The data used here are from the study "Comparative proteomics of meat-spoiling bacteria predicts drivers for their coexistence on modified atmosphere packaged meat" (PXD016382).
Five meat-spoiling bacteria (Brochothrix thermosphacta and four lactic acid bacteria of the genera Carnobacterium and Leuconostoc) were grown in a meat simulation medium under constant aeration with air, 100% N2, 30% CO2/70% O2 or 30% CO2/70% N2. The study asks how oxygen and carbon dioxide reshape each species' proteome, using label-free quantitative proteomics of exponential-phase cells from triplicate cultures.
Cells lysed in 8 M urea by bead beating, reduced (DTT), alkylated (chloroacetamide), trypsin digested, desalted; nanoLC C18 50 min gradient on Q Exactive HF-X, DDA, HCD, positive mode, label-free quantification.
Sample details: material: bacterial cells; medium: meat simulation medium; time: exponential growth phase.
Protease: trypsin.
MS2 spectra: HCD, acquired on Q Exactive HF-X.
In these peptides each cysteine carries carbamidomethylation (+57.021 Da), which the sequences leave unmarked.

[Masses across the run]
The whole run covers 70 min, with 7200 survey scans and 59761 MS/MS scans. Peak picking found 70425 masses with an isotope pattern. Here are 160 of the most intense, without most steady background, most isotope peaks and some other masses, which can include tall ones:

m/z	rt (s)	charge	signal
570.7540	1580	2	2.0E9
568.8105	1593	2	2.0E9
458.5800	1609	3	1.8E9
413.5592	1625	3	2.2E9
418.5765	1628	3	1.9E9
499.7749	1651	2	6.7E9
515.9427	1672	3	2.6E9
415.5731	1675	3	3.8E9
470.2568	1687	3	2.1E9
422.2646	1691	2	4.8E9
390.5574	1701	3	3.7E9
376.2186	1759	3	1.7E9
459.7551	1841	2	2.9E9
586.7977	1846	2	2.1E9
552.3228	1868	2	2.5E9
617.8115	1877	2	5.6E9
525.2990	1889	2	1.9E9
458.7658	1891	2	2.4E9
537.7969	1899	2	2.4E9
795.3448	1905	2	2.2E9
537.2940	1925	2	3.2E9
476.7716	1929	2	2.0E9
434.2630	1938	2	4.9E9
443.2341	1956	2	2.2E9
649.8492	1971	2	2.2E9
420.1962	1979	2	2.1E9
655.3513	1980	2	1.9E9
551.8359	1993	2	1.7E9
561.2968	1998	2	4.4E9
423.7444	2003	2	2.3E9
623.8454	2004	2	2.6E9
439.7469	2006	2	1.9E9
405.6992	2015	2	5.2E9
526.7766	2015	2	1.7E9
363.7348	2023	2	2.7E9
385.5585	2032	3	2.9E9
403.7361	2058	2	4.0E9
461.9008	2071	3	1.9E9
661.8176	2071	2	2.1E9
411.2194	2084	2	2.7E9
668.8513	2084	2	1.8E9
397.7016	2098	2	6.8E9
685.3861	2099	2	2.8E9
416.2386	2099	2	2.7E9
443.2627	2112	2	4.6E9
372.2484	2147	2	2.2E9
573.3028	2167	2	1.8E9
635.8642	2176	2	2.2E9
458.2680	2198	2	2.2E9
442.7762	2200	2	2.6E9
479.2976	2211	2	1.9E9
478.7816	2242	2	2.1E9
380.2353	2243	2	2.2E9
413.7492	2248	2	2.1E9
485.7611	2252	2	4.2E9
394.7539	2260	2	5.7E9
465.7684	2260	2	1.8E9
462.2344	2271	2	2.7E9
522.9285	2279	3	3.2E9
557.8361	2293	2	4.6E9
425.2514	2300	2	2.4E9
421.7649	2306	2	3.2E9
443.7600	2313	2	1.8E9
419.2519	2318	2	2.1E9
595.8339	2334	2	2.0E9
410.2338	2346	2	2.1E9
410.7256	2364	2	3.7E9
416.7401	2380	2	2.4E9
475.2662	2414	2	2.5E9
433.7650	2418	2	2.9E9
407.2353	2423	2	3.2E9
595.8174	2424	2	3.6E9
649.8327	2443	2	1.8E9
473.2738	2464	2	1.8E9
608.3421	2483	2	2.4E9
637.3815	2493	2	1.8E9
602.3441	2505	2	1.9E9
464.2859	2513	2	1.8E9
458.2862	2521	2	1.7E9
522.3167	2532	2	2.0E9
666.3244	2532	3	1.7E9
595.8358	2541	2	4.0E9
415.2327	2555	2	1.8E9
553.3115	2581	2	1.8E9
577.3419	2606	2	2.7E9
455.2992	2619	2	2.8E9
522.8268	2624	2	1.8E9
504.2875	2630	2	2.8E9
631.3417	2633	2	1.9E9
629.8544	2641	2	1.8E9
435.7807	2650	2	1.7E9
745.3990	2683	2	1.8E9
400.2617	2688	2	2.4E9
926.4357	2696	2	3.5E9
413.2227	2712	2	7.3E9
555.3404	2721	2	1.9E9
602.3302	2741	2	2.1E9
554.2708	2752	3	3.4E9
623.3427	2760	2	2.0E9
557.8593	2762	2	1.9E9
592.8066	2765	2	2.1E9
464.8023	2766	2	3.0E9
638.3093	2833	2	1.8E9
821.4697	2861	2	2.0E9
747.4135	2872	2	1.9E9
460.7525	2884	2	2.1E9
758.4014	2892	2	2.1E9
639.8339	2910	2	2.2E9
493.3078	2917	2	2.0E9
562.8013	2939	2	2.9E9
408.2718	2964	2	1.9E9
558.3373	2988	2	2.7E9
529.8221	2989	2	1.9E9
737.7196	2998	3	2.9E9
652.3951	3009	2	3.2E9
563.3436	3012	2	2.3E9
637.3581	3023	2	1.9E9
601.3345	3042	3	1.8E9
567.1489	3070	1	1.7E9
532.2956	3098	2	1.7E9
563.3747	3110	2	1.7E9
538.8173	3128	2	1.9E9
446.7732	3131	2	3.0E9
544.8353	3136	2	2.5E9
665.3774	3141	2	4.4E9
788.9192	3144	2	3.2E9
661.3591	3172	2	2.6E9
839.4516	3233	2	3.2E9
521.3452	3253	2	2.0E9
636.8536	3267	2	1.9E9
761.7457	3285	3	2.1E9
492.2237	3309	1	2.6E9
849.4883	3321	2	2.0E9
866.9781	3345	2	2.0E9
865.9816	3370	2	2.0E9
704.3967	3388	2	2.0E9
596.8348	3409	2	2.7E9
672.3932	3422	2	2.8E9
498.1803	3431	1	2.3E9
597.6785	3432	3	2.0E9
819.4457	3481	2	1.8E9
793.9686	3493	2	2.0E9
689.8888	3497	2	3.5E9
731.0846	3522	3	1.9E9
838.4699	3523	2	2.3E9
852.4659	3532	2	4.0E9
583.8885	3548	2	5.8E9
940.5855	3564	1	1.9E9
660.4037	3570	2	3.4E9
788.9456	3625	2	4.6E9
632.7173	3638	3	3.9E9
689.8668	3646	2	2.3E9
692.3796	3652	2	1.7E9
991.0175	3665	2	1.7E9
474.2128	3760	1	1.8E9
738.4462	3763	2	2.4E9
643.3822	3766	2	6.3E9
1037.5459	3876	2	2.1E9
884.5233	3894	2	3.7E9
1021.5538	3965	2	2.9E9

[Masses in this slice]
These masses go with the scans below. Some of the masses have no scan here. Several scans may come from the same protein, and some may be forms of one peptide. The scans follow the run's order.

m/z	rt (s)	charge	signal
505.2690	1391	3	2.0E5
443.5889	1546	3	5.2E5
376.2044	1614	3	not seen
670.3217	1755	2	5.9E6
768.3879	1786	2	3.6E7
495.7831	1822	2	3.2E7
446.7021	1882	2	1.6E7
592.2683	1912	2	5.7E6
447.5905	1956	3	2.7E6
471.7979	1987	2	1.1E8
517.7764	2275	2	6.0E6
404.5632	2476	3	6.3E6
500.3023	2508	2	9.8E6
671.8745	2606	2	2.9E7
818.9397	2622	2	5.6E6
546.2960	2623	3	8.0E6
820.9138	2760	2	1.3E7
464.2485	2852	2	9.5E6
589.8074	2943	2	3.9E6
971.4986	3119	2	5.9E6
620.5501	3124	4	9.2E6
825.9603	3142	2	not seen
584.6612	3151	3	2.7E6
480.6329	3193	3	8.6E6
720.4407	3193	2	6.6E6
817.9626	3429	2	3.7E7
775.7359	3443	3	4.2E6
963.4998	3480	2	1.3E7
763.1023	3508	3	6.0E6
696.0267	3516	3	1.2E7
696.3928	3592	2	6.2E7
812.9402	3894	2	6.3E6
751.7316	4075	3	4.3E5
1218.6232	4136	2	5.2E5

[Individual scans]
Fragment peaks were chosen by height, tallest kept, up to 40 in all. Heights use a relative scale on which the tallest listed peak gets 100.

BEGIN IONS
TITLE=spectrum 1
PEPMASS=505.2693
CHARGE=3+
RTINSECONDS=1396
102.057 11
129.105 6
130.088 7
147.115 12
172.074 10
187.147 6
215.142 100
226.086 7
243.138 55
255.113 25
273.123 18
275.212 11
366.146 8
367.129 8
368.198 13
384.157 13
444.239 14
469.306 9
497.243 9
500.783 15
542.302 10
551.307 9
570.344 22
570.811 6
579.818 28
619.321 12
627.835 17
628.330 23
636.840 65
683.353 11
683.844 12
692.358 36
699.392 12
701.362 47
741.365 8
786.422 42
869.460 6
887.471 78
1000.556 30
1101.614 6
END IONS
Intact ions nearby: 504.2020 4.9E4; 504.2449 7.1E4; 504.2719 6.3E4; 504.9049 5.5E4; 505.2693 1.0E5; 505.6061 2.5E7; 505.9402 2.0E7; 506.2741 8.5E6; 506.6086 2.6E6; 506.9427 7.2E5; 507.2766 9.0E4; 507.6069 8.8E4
Fragment annotation: y9 (869.46); y11(2+) (542.30); y12(2+) (570.81); y14-NH3(2+) (683.35)
Proposed peptide: MLEGTIASVPPQ[Deamidated]GGR (30%)
Source protein: ATP-dependent Clp protease ATP-binding subunit ClpX (clpX, A0AB35FYZ7, Leuconostoc gelidum), if the peptide is right

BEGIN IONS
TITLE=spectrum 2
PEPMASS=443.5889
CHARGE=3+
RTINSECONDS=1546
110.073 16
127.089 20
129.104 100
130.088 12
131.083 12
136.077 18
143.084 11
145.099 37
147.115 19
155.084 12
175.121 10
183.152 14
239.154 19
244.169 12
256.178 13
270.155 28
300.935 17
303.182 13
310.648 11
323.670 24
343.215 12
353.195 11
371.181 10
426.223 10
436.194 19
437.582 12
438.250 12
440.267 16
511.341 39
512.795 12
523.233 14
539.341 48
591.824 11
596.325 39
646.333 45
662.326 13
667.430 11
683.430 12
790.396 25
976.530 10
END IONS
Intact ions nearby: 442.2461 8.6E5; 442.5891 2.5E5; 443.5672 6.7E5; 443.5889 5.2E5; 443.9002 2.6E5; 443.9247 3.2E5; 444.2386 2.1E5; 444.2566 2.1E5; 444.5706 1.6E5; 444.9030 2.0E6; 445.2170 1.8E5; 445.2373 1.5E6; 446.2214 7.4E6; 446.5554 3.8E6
Fragment annotation: -
Proposed peptide: no confident match

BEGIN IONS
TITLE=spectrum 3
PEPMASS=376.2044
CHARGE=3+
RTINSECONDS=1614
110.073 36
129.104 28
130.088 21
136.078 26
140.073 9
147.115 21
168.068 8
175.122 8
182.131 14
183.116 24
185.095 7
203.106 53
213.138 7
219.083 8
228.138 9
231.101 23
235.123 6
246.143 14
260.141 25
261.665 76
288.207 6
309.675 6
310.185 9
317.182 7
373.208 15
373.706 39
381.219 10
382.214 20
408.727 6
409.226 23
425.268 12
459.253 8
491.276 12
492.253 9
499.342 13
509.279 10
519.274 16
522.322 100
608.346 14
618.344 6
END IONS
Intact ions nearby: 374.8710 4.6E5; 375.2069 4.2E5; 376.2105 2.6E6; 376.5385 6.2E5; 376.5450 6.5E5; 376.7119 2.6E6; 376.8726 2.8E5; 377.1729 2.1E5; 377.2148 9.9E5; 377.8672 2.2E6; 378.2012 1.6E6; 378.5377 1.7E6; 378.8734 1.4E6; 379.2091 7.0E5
Fragment annotation: -
Proposed peptide: not identified

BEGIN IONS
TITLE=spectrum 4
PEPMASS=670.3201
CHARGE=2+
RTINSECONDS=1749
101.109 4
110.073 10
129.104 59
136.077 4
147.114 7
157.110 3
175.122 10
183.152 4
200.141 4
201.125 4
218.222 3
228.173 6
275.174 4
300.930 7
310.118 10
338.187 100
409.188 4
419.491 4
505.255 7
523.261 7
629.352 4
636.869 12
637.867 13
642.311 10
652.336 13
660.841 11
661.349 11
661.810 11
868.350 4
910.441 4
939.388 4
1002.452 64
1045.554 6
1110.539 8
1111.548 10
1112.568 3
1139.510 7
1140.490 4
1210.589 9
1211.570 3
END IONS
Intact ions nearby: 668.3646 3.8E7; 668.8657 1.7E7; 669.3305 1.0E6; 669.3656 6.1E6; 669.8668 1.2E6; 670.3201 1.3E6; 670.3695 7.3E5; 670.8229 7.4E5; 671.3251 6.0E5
Fragment annotation: y1 (175.12); y2 (338.19); b8 (1002.45); y1-H2O (157.11); imm Y (136.08)
Proposed peptide: RELEEETDYR (60%)
Source protein: NUDIX hydrolase (CNY62_09705, A0A1D2LV74), if the peptide is right

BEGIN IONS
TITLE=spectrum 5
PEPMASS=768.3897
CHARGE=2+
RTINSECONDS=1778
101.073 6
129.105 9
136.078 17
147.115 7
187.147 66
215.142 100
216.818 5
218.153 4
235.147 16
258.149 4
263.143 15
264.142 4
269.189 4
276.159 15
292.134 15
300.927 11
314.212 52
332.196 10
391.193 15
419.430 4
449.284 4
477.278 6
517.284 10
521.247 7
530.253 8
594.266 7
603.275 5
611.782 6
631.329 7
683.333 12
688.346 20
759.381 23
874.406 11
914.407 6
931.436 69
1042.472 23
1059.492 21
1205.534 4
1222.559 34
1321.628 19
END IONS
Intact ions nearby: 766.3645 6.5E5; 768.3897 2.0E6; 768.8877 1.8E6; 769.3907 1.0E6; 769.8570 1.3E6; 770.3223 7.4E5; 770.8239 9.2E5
Fragment annotation: y1 (147.12); y2 (218.15); y3 (332.20); y5 (517.28); y6 (631.33); y7 (688.35); y8 (759.38); y9 (874.41); y10 (931.44); y11 (1059.49); y11(2+) (530.25); y12 (1222.56); y12(2+) (611.78); y13 (1321.63); b2 (215.14); b3 (314.21); b4 (477.28); y1-H2O (129.11); y10-NH3 (914.41); y11-NH3 (1042.47); y11-H2O(2+) (521.25); y12-NH3 (1205.53); y12-NH3(2+) (603.28); a2 (187.15); a4 (449.28); int VY-CO (235.15); int VY (263.14); int YQ (292.13); imm Q (101.07); imm Y (136.08)
Proposed peptide: TIVYQGDAGNGQNAK (99%)
Source protein: Beta-hydroxyacid dehydrogenase (Acts on 3-hydroxypropionate with NADP) (ohaC, A0A1D2LZN7)

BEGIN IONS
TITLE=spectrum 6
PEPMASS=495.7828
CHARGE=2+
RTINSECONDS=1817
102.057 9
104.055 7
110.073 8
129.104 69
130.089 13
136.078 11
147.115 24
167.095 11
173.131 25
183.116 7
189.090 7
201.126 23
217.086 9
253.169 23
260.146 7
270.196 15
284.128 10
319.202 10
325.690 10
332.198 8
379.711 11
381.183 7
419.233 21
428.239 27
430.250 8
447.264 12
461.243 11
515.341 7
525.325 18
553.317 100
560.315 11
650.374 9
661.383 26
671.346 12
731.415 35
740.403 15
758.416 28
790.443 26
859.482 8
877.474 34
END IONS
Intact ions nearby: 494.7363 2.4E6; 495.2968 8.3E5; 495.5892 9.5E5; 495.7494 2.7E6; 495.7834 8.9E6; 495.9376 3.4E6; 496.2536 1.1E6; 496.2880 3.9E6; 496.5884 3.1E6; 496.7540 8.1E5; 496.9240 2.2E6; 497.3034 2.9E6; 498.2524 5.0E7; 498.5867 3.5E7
Fragment annotation: y1 (147.12); y3 (319.20); y4 (447.26); y7 (790.44); y8 (877.47); b2 (201.13); y1-H2O (129.10); y1-NH3 (130.09); b2-H2O (183.12); a2 (173.13); imm E (102.06)
Proposed peptide: LSETIQATK (99%)
Source protein: Na+/H+ antiporter (nhaK, A0A1D2LCE9)

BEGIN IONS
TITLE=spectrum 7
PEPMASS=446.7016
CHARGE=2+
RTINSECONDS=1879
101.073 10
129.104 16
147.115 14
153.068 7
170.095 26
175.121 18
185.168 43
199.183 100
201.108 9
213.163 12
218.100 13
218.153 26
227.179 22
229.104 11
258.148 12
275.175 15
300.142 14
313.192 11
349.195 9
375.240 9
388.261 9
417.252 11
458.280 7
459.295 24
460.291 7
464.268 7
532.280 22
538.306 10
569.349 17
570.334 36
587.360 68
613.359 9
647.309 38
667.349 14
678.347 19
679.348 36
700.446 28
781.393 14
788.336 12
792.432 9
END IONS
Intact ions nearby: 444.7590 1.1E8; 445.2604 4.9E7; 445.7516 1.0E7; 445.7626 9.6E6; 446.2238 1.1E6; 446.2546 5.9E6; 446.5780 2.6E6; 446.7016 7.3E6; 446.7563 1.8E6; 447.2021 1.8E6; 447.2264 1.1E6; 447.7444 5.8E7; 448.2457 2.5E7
Fragment annotation: y1 (175.12); y3 (417.25); y4 (532.28); y5 (647.31); a2 (218.10)
Proposed peptide: NMDDLER (90%)
Source protein: UPF0266 membrane protein BTBSAS_40053 (BTBSAS_40053, A0A2X0QL07)

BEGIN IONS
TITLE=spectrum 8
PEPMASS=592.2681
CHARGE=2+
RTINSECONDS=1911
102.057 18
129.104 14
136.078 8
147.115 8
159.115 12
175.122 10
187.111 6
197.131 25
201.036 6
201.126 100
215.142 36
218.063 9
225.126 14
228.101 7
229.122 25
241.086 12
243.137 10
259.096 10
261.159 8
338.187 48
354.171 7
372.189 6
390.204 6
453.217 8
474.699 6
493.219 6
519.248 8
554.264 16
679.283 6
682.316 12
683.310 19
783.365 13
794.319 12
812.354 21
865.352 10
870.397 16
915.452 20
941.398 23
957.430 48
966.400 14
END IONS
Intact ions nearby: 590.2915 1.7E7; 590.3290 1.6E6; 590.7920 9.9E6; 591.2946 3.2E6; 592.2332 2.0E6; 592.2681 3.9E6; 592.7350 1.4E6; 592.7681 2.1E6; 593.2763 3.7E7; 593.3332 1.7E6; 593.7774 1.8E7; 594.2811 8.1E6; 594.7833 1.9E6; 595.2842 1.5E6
Fragment annotation: y1 (175.12); y2 (338.19); y3 (453.22); y4 (554.26); y5 (683.31); y6 (812.35); y7 (941.40); b2 (243.14); b2-H2O (225.13); b3-H2O (354.17); a1 (102.06); a2 (215.14); imm Y (136.08)
Proposed peptide: ELEEETDYR (99%)
Source protein: NUDIX hydrolase (CNY62_09705, A0A1D2LV74)

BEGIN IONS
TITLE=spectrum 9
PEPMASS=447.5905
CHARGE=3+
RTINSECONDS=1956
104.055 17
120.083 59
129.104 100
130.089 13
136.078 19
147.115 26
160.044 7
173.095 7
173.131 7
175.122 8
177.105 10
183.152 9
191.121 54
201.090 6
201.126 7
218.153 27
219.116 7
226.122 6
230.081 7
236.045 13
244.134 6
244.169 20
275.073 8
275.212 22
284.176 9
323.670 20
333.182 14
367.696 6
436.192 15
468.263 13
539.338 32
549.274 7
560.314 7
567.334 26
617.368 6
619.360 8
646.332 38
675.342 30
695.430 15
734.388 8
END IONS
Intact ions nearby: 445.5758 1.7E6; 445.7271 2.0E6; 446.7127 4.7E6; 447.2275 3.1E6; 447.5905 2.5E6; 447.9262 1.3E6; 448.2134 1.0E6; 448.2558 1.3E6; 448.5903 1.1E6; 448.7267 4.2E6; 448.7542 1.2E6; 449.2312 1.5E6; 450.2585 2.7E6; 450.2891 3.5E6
Fragment annotation: y1 (147.12); y3 (436.19); y4 (549.27); y5 (646.33); y5(2+) (323.67); b2 (284.18); b3(2+) (191.12); b4 (468.26); b5 (567.33); b6 (695.43); y1-H2O (129.10); y1-NH3 (130.09); b4-NH3(2+) (226.12); a5 (539.34)
Proposed peptide: [Formyl]-VRPSVKPICEK (80%)
Source protein: Large ribosomal subunit protein bL36 (rpmJ, A0A1D2KUT8), if the peptide is right

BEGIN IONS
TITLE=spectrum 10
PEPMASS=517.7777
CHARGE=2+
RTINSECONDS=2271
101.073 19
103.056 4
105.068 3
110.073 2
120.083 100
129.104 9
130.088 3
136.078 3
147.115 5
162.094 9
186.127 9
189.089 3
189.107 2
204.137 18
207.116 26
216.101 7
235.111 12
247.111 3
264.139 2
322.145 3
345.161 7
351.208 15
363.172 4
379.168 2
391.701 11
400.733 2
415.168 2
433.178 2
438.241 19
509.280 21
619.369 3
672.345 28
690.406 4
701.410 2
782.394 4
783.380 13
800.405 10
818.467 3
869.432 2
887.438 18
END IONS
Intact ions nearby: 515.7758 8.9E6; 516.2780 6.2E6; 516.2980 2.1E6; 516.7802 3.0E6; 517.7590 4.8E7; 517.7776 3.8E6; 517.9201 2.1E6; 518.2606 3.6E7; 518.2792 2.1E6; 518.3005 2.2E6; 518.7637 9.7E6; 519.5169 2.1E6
Fragment annotation: y5 (619.37); y6 (690.41); y7 (818.47); y7-H2O(2+) (400.73); a2 (189.09)
Proposed peptide: SEQAMILSR (80%)
Source protein: Na+/H+ antiporter (nhaK, A0A1D2LCE9), if the peptide is right

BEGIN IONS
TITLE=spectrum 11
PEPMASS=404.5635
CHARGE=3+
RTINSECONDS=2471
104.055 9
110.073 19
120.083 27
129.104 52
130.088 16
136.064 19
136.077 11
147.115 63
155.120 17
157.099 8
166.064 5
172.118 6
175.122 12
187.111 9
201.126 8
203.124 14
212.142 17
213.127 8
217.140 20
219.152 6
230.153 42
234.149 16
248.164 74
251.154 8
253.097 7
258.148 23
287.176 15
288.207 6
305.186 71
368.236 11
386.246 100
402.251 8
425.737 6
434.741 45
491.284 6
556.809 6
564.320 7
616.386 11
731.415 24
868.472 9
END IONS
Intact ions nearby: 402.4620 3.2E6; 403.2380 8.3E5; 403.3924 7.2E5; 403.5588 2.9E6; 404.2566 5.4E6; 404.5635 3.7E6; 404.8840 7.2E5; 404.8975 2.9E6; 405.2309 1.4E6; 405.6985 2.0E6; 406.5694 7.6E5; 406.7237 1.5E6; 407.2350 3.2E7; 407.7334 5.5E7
Fragment annotation: y1 (175.12); y2 (288.21); y3 (402.25); y5 (616.39); y6 (731.42); y7 (868.47); y7(2+) (434.74); y8(2+) (491.28); y9(2+) (556.81); y7-H2O(2+) (425.74); a2 (203.12); imm M (104.06); imm H (110.07)
Proposed peptide: VMIHDTLNIR (99%)
Source protein: Protein-tyrosine-phosphatase (CNY62_08335, A0A291KH28)

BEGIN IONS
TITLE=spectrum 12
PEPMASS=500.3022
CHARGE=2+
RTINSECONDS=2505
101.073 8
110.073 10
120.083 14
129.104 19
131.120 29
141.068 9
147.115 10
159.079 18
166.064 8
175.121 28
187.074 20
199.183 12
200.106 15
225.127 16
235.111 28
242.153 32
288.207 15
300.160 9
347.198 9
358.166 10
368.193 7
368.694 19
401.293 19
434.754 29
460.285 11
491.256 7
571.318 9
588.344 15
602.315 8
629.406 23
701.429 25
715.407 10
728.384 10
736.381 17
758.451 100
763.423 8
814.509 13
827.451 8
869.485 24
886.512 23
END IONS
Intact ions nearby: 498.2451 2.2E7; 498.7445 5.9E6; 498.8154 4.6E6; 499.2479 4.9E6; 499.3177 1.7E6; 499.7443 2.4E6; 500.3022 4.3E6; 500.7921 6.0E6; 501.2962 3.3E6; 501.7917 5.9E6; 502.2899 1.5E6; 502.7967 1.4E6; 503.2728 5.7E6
Fragment annotation: y1 (175.12); y2 (288.21); y3 (401.29); y5 (629.41); y6 (758.45); y7 (886.51); b2 (242.15); y7-NH3 (869.49); y7-H2O(2+) (434.75); b2-NH3 (225.13); int EEV (358.17); imm Q (101.07)
Proposed peptide: IQEEVLIR (99%)
Source protein: Na+/H+ antiporter (nhaK, A0A1D2LCE9)

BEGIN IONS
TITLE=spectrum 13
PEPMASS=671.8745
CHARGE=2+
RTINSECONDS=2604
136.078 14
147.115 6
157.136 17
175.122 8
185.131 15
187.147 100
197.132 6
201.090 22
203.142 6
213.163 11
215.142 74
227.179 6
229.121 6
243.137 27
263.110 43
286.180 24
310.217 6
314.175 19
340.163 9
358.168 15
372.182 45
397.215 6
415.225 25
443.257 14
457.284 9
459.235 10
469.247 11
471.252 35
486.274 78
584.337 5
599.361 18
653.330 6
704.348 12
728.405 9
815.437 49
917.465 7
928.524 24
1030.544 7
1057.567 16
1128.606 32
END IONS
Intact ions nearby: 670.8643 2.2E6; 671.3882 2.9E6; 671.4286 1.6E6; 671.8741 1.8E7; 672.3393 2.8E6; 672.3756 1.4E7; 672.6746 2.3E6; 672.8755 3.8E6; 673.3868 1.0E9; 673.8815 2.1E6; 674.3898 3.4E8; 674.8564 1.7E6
Fragment annotation: y1 (147.12); y4 (486.27); y5 (599.36); y6 (728.41); y7 (815.44); y8 (928.52); y9 (1057.57); y10 (1128.61); b2 (215.14); b3 (286.18); b4 (415.23); y4-NH3 (469.25); b2-H2O (197.13); b4-H2O (397.22); a2 (187.15); int AE (201.09); int EI (243.14); int ISEL (443.26)
Proposed peptide: TLAEISELPNQK (99%)
Source protein: Protein-tyrosine-phosphatase (CNY62_08335, A0A291KH28)
Another precursor seems to contribute: AIELNVSCPNVK/2 at m/z 672.36, with b2 (185.13); b3 (314.18); y4 (457.28); y6 (704.35); y8 (917.47); y9 (1030.54)

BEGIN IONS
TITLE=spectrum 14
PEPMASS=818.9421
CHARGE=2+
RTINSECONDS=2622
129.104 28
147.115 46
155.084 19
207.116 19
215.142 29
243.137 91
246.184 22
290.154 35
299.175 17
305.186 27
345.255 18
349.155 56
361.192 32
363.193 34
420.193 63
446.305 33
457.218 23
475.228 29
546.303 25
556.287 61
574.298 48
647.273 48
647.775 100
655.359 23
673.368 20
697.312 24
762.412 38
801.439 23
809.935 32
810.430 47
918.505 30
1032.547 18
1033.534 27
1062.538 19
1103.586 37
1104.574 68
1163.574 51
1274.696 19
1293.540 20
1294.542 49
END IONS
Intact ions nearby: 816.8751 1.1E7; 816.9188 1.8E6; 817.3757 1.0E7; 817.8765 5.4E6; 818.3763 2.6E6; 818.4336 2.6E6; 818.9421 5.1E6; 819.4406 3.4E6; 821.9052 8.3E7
Fragment annotation: y1 (147.12); y3 (305.19); y8 (762.41); y10 (918.51); y11 (1032.55); y12 (1103.59); b3 (349.16); b4 (420.19); y1-H2O (129.10); a2 (207.12); int NAI (299.18)
Proposed peptide: AYNAIANGVGETAVSAK selected as M+1 (90%)
Source protein: 2,3-bisphosphoglycerate-independent phosphoglycerate mutase (pgm, A0A2X0R8V4)

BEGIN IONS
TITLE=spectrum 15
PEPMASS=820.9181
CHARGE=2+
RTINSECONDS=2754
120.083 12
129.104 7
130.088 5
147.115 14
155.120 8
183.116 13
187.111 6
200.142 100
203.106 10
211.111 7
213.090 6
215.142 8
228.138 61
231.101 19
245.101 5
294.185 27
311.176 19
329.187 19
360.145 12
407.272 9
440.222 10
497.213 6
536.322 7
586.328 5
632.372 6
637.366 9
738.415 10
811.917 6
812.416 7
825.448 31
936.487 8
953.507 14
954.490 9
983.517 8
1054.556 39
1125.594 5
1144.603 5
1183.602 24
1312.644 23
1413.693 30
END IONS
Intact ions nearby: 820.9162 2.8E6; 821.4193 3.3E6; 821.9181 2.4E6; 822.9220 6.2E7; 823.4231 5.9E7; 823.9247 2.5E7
Fragment annotation: y1 (147.12); y2 (294.19); y3 (407.27); y4 (536.32); y5 (637.37); y6 (738.42); y7 (825.45); y8 (953.51); y9 (1054.56); y10 (1183.60); y11 (1312.64); y12 (1413.69); b2 (228.14); b3 (329.19); y1-H2O (129.10); y1-NH3 (130.09); y8-NH3 (936.49); b2-NH3 (211.11); b3-H2O (311.18); b4-H2O (440.22); a2 (200.14); prec-H2O(2+) (811.92); int TT (203.11); int TE-H2O (213.09); int LT (215.14); int TE (231.10); int TEE (360.15); imm F (120.08); prec-H2O(2+) isotope (812.42)
Proposed peptide: NLTEETQSTTEIFK (99%)
Source protein: NUDIX hydrolase (CNY62_09705, A0A1D2LV74)

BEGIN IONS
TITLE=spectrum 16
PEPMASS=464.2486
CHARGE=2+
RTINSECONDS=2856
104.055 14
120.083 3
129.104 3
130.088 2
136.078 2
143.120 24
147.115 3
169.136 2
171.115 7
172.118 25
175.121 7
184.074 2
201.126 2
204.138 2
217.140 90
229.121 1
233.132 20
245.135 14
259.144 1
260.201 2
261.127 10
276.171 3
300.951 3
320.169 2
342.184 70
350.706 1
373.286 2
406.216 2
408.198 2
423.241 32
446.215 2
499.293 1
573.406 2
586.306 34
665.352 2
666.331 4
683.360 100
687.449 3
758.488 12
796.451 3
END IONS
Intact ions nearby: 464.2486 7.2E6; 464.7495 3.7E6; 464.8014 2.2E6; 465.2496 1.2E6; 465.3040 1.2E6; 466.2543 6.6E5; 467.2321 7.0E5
Fragment annotation: y1 (175.12); y2 (276.17); y3 (423.24); y4 (586.31); y5 (683.36); y6 (796.45); b2 (245.14); y2-NH3 (259.14); y3-NH3 (406.22); y5-H2O (665.35); y5-NH3 (666.33); a2 (217.14); int PY-CO (233.13); int PY (261.13); int PYF (408.20); imm M (104.06); imm F (120.08); imm Y (136.08)
Proposed peptide: MLPYFTR (99%)
Source protein: UPF0266 membrane protein BTBSAS_40053 (BTBSAS_40053, A0A2X0QL07)
Another precursor seems to contribute: GIANSILIK/2 at m/z 464.80, with y1 (147.12); b2 (171.12); y2 (260.20); y3 (373.29); y5 (573.41); y6 (687.45); y7 (758.49)

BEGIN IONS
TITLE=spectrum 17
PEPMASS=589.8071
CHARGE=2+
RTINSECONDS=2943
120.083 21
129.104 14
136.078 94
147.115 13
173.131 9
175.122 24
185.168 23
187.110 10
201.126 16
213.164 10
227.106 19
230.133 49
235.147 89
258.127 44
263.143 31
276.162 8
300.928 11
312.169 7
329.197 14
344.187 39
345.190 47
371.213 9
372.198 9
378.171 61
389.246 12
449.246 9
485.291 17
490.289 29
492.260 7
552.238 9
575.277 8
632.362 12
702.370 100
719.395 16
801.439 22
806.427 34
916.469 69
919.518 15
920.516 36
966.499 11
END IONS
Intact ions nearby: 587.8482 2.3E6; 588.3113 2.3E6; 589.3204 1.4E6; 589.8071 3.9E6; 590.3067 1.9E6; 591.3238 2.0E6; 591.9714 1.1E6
Fragment annotation: y1 (175.12); y4 (490.29); y6 (702.37); y7 (801.44); y8 (916.47); b2 (263.14); b3 (378.17); a2 (235.15); imm Y (136.08)
Proposed peptide: YVDVPDMALR (99%)
Source protein: DNA repair exonuclease (CNY62_03335, A0A291BW37)

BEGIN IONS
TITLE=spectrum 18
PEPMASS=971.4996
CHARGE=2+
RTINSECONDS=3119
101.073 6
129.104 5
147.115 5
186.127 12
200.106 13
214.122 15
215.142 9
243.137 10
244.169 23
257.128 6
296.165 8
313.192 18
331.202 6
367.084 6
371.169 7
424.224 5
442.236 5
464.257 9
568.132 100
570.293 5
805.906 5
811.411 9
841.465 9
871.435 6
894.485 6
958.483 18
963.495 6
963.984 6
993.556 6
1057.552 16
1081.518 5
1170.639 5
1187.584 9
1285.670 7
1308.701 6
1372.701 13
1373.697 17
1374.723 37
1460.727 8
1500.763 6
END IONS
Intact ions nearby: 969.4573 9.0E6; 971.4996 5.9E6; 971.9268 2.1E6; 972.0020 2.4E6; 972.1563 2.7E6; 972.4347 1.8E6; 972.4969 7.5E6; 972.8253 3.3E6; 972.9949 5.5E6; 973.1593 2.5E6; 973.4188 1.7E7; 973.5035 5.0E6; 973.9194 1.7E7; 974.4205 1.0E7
Fragment annotation: y1 (147.12); y2 (244.17); y4 (464.26); y7 (811.41); y8 (958.48); y9 (1057.55); y10 (1170.64); y11 (1285.67); y12 (1372.70); y13 (1500.76); b2 (243.14); b4 (442.24); b5 (570.29); y1-H2O (129.10); y8-CH4SO (894.49); y9-CH4SO (993.56); y12-CH4SO (1308.70); y14-H2O(2+) (805.91); b3-H2O (296.17); b4-H2O (424.22); b13-H2O (1460.73); a2 (215.14); int LAQ (313.19); imm Q (101.07); y12 isotope (1373.70)
Proposed peptide: ELAQQSDIVFTM[Oxidation]VGYPK (99%)
Source protein: Beta-hydroxyacid dehydrogenase (Acts on 3-hydroxypropionate with NADP) (ohaC, A0A1D2LZN7)

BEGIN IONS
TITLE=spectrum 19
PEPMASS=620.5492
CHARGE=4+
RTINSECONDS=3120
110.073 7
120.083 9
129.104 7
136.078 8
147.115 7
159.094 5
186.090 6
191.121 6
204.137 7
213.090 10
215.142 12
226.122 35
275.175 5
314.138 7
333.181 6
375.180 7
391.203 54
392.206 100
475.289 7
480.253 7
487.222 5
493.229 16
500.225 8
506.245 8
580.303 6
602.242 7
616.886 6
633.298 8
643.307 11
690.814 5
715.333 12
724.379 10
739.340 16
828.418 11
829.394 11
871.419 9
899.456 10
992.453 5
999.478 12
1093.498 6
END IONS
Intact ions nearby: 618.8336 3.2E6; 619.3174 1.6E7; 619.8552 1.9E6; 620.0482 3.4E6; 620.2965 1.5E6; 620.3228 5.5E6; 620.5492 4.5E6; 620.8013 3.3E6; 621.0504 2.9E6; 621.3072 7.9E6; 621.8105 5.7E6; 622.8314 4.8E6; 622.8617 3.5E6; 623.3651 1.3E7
Fragment annotation: y1 (147.12); y2 (204.14); y3 (275.18); y5 (506.25); y6 (643.31); y7 (829.39); y8 (992.45); y9 (1093.50); y11(2+) (633.30); y12(2+) (690.81); y13(2+) (739.34); y13(3+) (493.23); b4 (487.22); b5 (602.24); b6 (715.33); b7 (828.42); b8 (899.46); y1-H2O (129.10); a2 (191.12); int TPD (314.14); imm H (110.07); imm F (120.08); imm Y (136.08); imm W (159.09)
Proposed peptide: AFMHDLLATPDTATYWHCAAGK selected as M+2 (99%)
Source protein: Protein-tyrosine-phosphatase (CNY62_08335, A0A291KH28)

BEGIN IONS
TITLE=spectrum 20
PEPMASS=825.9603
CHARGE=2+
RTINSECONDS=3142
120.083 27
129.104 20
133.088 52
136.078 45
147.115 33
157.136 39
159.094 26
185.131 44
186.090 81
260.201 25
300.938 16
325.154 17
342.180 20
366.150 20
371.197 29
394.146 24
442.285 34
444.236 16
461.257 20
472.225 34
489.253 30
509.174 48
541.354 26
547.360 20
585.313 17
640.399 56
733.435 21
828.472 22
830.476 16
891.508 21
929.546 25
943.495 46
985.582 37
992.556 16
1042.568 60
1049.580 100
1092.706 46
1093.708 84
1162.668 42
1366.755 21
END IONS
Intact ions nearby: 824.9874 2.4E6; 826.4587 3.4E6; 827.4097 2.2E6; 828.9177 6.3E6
Fragment annotation: y1 (147.12); y2 (260.20); y9 (891.51); y10 (992.56); y11 (1049.58); y12 (1162.67); y14 (1366.76); b2 (186.09); b4 (342.18); b5 (489.25); y1-H2O (129.10); y11-CH4SO (985.58); b4-NH3 (325.15); b5-NH3 (472.23); b6-NH3 (585.31); a5 (461.26); imm F (120.08)
Proposed peptide: ANVGFIGTGVM[Oxidation]GTGIIK (99%)
Source protein: Beta-hydroxyacid dehydrogenase (Acts on 3-hydroxypropionate with NADP) (ohaC, A0A1D2LZN7)

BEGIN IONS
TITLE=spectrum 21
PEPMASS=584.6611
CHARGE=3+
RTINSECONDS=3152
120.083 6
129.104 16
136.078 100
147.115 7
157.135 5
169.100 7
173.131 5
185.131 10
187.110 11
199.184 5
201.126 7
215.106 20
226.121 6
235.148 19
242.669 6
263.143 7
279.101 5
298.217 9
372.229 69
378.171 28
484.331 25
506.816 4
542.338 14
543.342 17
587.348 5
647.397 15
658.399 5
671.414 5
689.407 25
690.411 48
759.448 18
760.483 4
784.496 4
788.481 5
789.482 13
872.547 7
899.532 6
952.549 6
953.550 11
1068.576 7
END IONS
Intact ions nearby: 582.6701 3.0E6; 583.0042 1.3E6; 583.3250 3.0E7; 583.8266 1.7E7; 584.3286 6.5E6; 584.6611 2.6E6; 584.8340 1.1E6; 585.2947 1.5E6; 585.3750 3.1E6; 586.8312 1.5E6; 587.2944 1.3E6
Fragment annotation: y4 (484.33); y4(2+) (242.67); y5 (647.40); y6 (760.48); y6-NH3(2+) (372.23); imm Y (136.08)
Proposed peptide: KVMDISESTLYPVLR selected as M+1 (45%); DVFTFEGTPIRLISR selected as M+1 (10%)
More than one peptide fits the precursor and some of the fragments.
Source protein: PadR family transcriptional regulator (BTBSAS_30052, A0A1D2K9E2), if the peptide is right

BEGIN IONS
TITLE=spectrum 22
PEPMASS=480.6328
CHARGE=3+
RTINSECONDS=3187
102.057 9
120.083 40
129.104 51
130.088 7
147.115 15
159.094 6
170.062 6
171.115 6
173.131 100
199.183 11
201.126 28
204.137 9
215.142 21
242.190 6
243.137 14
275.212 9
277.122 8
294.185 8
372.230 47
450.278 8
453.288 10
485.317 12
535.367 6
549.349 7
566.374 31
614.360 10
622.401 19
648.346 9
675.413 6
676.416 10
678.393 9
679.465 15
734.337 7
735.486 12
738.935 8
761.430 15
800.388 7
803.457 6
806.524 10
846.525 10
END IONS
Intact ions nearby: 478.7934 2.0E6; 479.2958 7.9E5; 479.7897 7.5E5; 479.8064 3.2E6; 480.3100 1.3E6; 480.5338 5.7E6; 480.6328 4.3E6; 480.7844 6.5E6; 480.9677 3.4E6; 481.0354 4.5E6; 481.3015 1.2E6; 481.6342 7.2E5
Fragment annotation: y1 (147.12); y2 (204.14); y4 (372.23); y5 (485.32); y6 (614.36); y7 (761.43); b5 (453.29); b6 (566.37); b7 (679.47); y1-H2O (129.10); y1-NH3 (130.09); b6-NH3 (549.35); imm E (102.06); imm F (120.08)
Proposed peptide: KPVGAILFEIPAGK (99%)
Source protein: NUDIX hydrolase (CNY62_09705, A0A1D2LV74)
Another precursor seems to contribute: SLLEADKQDLALSFLKK/4 at m/z 480.53, with b2 (201.13); y2 (275.21); y4 (535.37); y5 (622.40); y6 (735.49); y7 (806.52)

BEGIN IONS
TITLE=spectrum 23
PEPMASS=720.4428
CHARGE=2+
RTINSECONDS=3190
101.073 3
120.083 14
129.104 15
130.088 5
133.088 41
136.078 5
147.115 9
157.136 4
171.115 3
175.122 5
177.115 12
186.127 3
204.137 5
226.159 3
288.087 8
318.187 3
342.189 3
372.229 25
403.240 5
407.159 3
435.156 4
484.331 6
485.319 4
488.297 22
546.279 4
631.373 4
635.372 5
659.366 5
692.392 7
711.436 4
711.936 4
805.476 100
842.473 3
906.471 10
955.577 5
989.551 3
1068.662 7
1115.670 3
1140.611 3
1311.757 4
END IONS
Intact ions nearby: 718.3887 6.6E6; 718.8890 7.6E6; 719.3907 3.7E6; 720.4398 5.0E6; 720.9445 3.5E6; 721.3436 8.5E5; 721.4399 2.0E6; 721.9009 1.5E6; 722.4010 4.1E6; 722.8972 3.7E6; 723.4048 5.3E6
The same neutral mass as scan 22, at another charge and at about the same time. Recurring here: scan 22's y1, y2, y4 and y5.
Fragment annotation: y1 (147.12); y2 (204.14); y4 (372.23); y5 (485.32); y11 (1115.67); b2 (226.16); b9 (955.58); b10 (1068.66); y1-H2O (129.10); y1-NH3 (130.09); y2-H2O (186.13); prec-H2O(2+) (711.44); prec-NH3(2+) (711.94); imm F (120.08)
Proposed peptide: KPVGAILFEIPAGK (90%)
Source protein: NUDIX hydrolase (CNY62_09705, A0A1D2LV74)

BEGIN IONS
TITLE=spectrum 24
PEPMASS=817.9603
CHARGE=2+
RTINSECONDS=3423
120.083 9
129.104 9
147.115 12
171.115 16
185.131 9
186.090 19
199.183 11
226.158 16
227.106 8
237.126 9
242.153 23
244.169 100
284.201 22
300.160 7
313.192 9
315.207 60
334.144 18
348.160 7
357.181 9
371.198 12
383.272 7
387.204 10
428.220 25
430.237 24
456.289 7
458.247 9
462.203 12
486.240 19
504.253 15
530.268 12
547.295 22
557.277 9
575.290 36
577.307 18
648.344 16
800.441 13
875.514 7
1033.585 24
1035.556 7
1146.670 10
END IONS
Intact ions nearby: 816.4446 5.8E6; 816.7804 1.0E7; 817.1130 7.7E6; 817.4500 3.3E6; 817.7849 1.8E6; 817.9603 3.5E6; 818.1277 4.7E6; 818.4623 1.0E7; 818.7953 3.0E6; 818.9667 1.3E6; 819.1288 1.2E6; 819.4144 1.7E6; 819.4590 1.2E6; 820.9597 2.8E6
Relative to scan 20, this peptide measures about 16.00 Da lighter. Shared peaks include that scan's b2 and y1. Moved by the same mass: that scan's y9 to 875.51, y11 to 1033.59, y12 to 1146.67.
Fragment annotation: y1 (147.12); y9 (875.51); y11 (1033.59); y12 (1146.67); b2 (186.09); y1-H2O (129.10); imm F (120.08)
Proposed peptide: ANVGFIGTGVMGTGIIK (90%)
Source protein: Beta-hydroxyacid dehydrogenase (Acts on 3-hydroxypropionate with NADP) (ohaC, A0A1D2LZN7)

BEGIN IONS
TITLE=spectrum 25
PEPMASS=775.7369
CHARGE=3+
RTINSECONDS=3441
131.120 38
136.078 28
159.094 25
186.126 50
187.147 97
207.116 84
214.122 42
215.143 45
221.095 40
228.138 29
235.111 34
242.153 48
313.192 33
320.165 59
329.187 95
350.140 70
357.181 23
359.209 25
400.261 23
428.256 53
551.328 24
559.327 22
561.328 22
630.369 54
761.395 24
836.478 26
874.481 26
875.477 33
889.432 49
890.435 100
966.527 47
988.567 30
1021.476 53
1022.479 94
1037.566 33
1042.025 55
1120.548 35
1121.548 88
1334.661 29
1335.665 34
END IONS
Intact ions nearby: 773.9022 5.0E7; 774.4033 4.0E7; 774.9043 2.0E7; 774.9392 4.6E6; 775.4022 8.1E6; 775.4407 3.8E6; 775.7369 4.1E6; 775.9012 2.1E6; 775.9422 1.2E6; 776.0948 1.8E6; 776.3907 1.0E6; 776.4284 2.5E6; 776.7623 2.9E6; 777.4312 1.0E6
Fragment annotation: y4 (551.33); y6 (836.48); y16(2+) (1042.03); b2 (242.15); b3 (357.18); a3 (329.19); imm Y (136.08); imm W (159.09)
Proposed peptide: LQDLEQERDDFVWVYQLK selected as M+1 (60%)
Source protein: DNA repair exonuclease (CNY62_03335, A0A291BW37), if the peptide is right

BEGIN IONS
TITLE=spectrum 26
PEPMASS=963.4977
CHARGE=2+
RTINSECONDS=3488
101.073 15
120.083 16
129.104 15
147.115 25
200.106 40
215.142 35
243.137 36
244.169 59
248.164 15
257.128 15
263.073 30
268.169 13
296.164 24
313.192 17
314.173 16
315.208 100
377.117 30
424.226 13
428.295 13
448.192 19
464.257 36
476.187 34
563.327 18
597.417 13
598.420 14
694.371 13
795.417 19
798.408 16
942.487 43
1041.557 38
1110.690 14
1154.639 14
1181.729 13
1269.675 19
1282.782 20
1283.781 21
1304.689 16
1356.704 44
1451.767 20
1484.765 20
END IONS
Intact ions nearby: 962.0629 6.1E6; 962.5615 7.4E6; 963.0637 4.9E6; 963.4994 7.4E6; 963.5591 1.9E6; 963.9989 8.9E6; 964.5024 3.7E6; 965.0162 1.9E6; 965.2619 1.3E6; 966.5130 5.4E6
Relative to scan 18, this peptide measures about 16.00 Da lighter. The peaks in common include that scan's b2, y1, y2 and y4. Shifted by that mass: scan 18's y7 to 795.42, y8 to 942.49, y9 to 1041.56, y10 to 1154.64, y11 to 1269.68.
Fragment annotation: y1 (147.12); y2 (244.17); y4 (464.26); y5 (563.33); y6 (694.37); y7 (795.42); y8 (942.49); y9 (1041.56); y10 (1154.64); y11 (1269.68); y12 (1356.70); y13 (1484.77); b2 (243.14); b3 (314.17); y1-H2O (129.10); y14-NH3(2+) (798.41); b3-H2O (296.16); b4-H2O (424.23); a2 (215.14); int AQ (200.11); int QQ (257.13); int LAQ (313.19); imm Q (101.07); imm F (120.08)
Proposed peptide: ELAQQSDIVFTMVGYPK (99%)
Source protein: Beta-hydroxyacid dehydrogenase (Acts on 3-hydroxypropionate with NADP) (ohaC, A0A1D2LZN7)

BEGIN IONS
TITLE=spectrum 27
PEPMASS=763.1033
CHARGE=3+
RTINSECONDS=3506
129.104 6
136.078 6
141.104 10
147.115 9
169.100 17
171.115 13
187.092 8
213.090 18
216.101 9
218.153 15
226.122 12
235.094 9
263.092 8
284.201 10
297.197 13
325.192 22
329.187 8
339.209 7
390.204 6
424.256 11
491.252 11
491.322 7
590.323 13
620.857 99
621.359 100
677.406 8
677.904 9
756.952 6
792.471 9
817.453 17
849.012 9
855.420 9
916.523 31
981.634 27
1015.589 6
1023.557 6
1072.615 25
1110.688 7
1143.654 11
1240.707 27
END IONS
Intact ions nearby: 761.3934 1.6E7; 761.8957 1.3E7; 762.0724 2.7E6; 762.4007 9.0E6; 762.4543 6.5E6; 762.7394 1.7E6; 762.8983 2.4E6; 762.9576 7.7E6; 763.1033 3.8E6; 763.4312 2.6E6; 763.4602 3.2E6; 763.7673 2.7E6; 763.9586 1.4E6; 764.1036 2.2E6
Fragment annotation: y9 (981.63); y9(2+) (491.32); y10 (1110.69); y14(2+) (756.95); y15(2+) (792.47); y16(2+) (849.01); b2 (263.09); a2 (235.09)
Proposed peptide: MMSQILATTSLEPVVAQAIKR (90%)
Source protein: Protein-tyrosine-phosphatase (CNY62_08335, A0A291KH28)
Another precursor seems to contribute: IGLPAGVVNIVTGDAK/2 at m/z 762.45, with y1 (147.12); b2 (171.12); y2 (218.15); b3 (284.20); y4 (390.20); y5 (491.25); y6 (590.32); y8 (817.45); y9 (916.52); y10 (1015.59); y11 (1072.62); y12 (1143.65); y13 (1240.71)

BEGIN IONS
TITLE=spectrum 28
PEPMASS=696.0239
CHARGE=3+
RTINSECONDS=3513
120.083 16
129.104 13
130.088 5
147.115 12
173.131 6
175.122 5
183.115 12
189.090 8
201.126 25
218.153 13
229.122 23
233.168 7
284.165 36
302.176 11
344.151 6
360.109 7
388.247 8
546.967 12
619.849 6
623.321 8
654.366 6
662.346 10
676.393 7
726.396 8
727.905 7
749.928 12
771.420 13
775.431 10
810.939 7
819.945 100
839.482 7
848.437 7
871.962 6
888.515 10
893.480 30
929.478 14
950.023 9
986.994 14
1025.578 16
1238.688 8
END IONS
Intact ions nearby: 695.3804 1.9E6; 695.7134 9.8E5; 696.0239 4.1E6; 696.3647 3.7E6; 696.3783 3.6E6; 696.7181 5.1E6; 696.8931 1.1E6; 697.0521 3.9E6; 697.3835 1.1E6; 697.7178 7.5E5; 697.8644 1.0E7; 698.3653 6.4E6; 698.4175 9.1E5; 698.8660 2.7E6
Fragment annotation: y1 (147.12); y2 (218.15); y6 (662.35); y7 (775.43); y8 (888.52); y9 (1025.58); y11 (1238.69); y11(2+) (619.85); y12(2+) (676.39); y13(2+) (749.93); y15(2+) (871.96); y16(2+) (929.48); y17(2+) (986.99); b2 (229.12); b3 (344.15); y1-H2O (129.10); y1-NH3 (130.09); a2 (201.13); int DDE (360.11); imm F (120.08)
Proposed peptide: LDDDEFLNVHLLSLDEAK (99%)
Source protein: NUDIX hydrolase (CNY62_09705, A0A1D2LV74)

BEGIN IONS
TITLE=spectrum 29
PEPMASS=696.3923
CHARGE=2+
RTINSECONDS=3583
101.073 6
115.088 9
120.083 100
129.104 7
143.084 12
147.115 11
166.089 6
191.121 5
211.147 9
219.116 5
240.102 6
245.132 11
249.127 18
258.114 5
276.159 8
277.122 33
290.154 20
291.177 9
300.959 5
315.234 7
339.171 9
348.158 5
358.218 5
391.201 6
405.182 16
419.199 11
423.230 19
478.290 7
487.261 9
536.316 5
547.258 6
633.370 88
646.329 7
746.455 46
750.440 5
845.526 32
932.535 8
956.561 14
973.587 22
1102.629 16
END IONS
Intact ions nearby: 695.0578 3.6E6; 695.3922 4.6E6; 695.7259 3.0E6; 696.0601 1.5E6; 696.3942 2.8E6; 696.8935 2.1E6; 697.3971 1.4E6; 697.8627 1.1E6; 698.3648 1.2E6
Fragment annotation: y1 (147.12); y2 (276.16); y3 (423.23); y4 (536.32); y5 (633.37); y6 (746.46); y7 (845.53); y8 (973.59); y9 (1102.63); b2 (143.08); b3 (290.15); b4 (419.20); b5 (547.26); b6 (646.33); y1-H2O (129.10); y8-NH3 (956.56); y8-H2O(2+) (478.29); a2 (115.09); a4 (391.20); int AF-CO (191.12); int LP (211.15); int AF (219.12); int EQ-H2O (240.10); int FE-CO (249.13); int EQ (258.11); int FE (277.12); int AFE (348.16); int PLF (358.22); int FEQ (405.18); int PLFE (487.26); imm Q (101.07); imm F (120.08)
Proposed peptide: AAFEQVLPLFEK (99%)
Source protein: Beta-hydroxyacid dehydrogenase (Acts on 3-hydroxypropionate with NADP) (ohaC, A0A1D2LZN7)

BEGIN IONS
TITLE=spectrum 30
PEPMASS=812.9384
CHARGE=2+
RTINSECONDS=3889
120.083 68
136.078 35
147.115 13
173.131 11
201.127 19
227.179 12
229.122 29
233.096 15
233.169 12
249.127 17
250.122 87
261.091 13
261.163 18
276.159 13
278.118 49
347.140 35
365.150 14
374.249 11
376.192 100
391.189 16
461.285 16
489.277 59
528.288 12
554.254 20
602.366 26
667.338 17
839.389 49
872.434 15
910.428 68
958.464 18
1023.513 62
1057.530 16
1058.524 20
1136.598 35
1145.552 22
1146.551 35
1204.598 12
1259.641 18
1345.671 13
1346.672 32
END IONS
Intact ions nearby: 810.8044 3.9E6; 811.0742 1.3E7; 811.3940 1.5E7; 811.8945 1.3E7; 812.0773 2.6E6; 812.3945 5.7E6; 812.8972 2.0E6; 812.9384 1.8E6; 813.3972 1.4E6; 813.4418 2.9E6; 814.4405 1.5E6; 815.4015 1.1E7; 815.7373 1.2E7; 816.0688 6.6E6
Fragment annotation: y1 (147.12); y2 (276.16); y3 (391.19); y4 (554.25); y5 (667.34); y7 (839.39); y8 (910.43); y9 (1023.51); y10 (1136.60); b2 (229.12); b3 (376.19); b4 (489.28); b5 (602.37); a2 (201.13); a4 (461.29); int LL (227.18); int FL-CO (233.17); int FL (261.16); int FLL (374.25); imm F (120.08); imm Y (136.08)
Proposed peptide: IDFLLIAGDIYDEK (99%)
Source protein: DNA repair exonuclease (CNY62_03335, A0A291BW37)

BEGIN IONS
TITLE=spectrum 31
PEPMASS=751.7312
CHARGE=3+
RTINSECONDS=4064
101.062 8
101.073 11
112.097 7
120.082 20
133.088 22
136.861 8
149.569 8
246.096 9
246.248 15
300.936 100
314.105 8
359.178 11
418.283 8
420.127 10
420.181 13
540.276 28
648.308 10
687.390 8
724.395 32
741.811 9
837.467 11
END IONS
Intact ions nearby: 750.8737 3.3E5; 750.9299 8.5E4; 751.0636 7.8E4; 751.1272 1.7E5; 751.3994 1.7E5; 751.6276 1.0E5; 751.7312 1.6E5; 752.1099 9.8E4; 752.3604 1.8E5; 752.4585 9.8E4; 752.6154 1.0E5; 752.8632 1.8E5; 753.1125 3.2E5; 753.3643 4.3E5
Fragment annotation: -
Proposed peptide: unknown

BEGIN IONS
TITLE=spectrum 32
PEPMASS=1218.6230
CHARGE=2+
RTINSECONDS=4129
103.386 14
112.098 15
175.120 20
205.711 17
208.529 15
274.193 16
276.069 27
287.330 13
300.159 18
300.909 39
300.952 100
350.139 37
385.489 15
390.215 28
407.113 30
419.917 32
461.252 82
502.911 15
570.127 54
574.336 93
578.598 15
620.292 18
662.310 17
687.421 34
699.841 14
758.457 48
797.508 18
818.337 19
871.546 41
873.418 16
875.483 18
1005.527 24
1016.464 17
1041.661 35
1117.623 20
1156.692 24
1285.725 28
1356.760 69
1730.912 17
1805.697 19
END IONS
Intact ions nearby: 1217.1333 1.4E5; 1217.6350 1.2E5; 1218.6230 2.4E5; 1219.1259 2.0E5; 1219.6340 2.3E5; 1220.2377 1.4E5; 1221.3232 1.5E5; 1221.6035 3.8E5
Fragment annotation: y1 (175.12); y3 (390.22); y4 (461.25); y5 (574.34); y6 (687.42); y7 (758.46); y8 (871.55); y10 (1041.66); y11 (1156.69); y12 (1285.73); y13 (1356.76); y16 (1730.91); b3 (350.14); int DAI (300.16)
Proposed peptide: YDAIDQM[Oxidation]NLAEDGILAIIANTR (99%)
Source protein: UPF0266 membrane protein BTBSAS_40053 (BTBSAS_40053, A0A2X0QL07)

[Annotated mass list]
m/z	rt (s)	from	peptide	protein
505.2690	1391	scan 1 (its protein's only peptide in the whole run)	MLEGTIASVPPQ[Deamidated]GGR (only a guess)	clpX, if the peptide is right (rests on one peptide)
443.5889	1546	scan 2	unlabelled	-
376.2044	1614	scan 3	unlabelled	-
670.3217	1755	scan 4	RELEEETDYR (uncertain)	NUDIX hydrolase (A0A1D2LV74), if the peptide is right
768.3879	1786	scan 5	TIVYQGDAGNGQNAK	ohaC
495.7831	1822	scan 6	LSETIQATK	nhaK
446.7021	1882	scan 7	NMDDLER	UPF0266 membrane protein BTBSAS_40053 (A0A2X0QL07)
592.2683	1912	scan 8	ELEEETDYR	NUDIX hydrolase (A0A1D2LV74)
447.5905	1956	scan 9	[Formyl]-VRPSVKPICEK (uncertain)	rpmJ, if the peptide is right
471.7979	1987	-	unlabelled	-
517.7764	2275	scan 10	SEQAMILSR (uncertain)	nhaK, if the peptide is right
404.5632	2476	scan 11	VMIHDTLNIR	Protein-tyrosine-phosphatase (A0A291KH28)
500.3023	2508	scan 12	IQEEVLIR	nhaK
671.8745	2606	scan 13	TLAEISELPNQK	Protein-tyrosine-phosphatase (A0A291KH28)
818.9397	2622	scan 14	AYNAIANGVGETAVSAK selected as M+1	pgm
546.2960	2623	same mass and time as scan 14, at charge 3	AYNAIANGVGETAVSAK selected as M+1	pgm
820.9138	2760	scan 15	NLTEETQSTTEIFK	NUDIX hydrolase (A0A1D2LV74)
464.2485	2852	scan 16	MLPYFTR	UPF0266 membrane protein BTBSAS_40053 (A0A2X0QL07)
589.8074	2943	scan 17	YVDVPDMALR	DNA repair exonuclease (A0A291BW37)
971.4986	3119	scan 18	ELAQQSDIVFTM[Oxidation]VGYPK	ohaC
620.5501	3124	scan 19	AFMHDLLATPDTATYWHCAAGK selected as M+2	Protein-tyrosine-phosphatase (A0A291KH28)
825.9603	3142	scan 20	ANVGFIGTGVM[Oxidation]GTGIIK	ohaC
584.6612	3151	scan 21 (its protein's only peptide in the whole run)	KVMDISESTLYPVLR selected as M+1 (only a guess)	PadR family transcriptional regulator (A0A1D2K9E2), if the peptide is right (rests on one peptide)
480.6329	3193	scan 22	KPVGAILFEIPAGK	NUDIX hydrolase (A0A1D2LV74)
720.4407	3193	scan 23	KPVGAILFEIPAGK	NUDIX hydrolase (A0A1D2LV74)
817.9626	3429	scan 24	ANVGFIGTGVMGTGIIK	ohaC
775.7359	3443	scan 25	LQDLEQERDDFVWVYQLK selected as M+1 (uncertain)	DNA repair exonuclease (A0A291BW37), if the peptide is right
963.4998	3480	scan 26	ELAQQSDIVFTMVGYPK	ohaC
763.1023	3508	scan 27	MMSQILATTSLEPVVAQAIKR	Protein-tyrosine-phosphatase (A0A291KH28)
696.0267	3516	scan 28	LDDDEFLNVHLLSLDEAK	NUDIX hydrolase (A0A1D2LV74)
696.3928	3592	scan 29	AAFEQVLPLFEK	ohaC
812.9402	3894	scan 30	IDFLLIAGDIYDEK	DNA repair exonuclease (A0A291BW37)
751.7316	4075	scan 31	unlabelled	-
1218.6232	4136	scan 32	YDAIDQM[Oxidation]NLAEDGILAIIANTR	UPF0266 membrane protein BTBSAS_40053 (A0A2X0QL07)

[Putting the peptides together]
- Scans 5, 18, 20, 24, 26 and 29: 4 peptides of Beta-hydroxyacid dehydrogenase (Acts on 3-hydroxypropionate with NADP) (ohaC, A0A1D2LZN7). These scans cover residues 2-18, 53-69, 142-153 and 157-171 of its 289 residues.
- Scans 6 and 12: 2 peptides of Na+/H+ antiporter (nhaK, A0A1D2LCE9). These scans cover residues 502-509 and 524-532 of its 689 residues. Scan 10 may belong here too.
- Scans 7, 16 and 32: 3 peptides of UPF0266 membrane protein BTBSAS_40053 (BTBSAS_40053, A0A2X0QL07). These scans cover residues 108-129 and 137-150 of its 151 residues.
- Scans 8, 15, 22, 23 and 28: 4 peptides of NUDIX hydrolase (CNY62_09705, A0A1D2LV74). These scans cover residues 3-16, 65-78, 93-101 and 139-156 of its 183 residues. Scan 4 may belong here too.
- Scans 11, 13, 19 and 27: 4 peptides of Protein-tyrosine-phosphatase (CNY62_08335, A0A291KH28). These scans cover residues 56-65, 72-83, 140-161 and 200-220 of its 267 residues.
- Scans 17 and 30: 2 peptides of DNA repair exonuclease (CNY62_03335, A0A291BW37). These scans cover residues 52-65 and 382-391 of its 413 residues. Scan 25 may belong here too.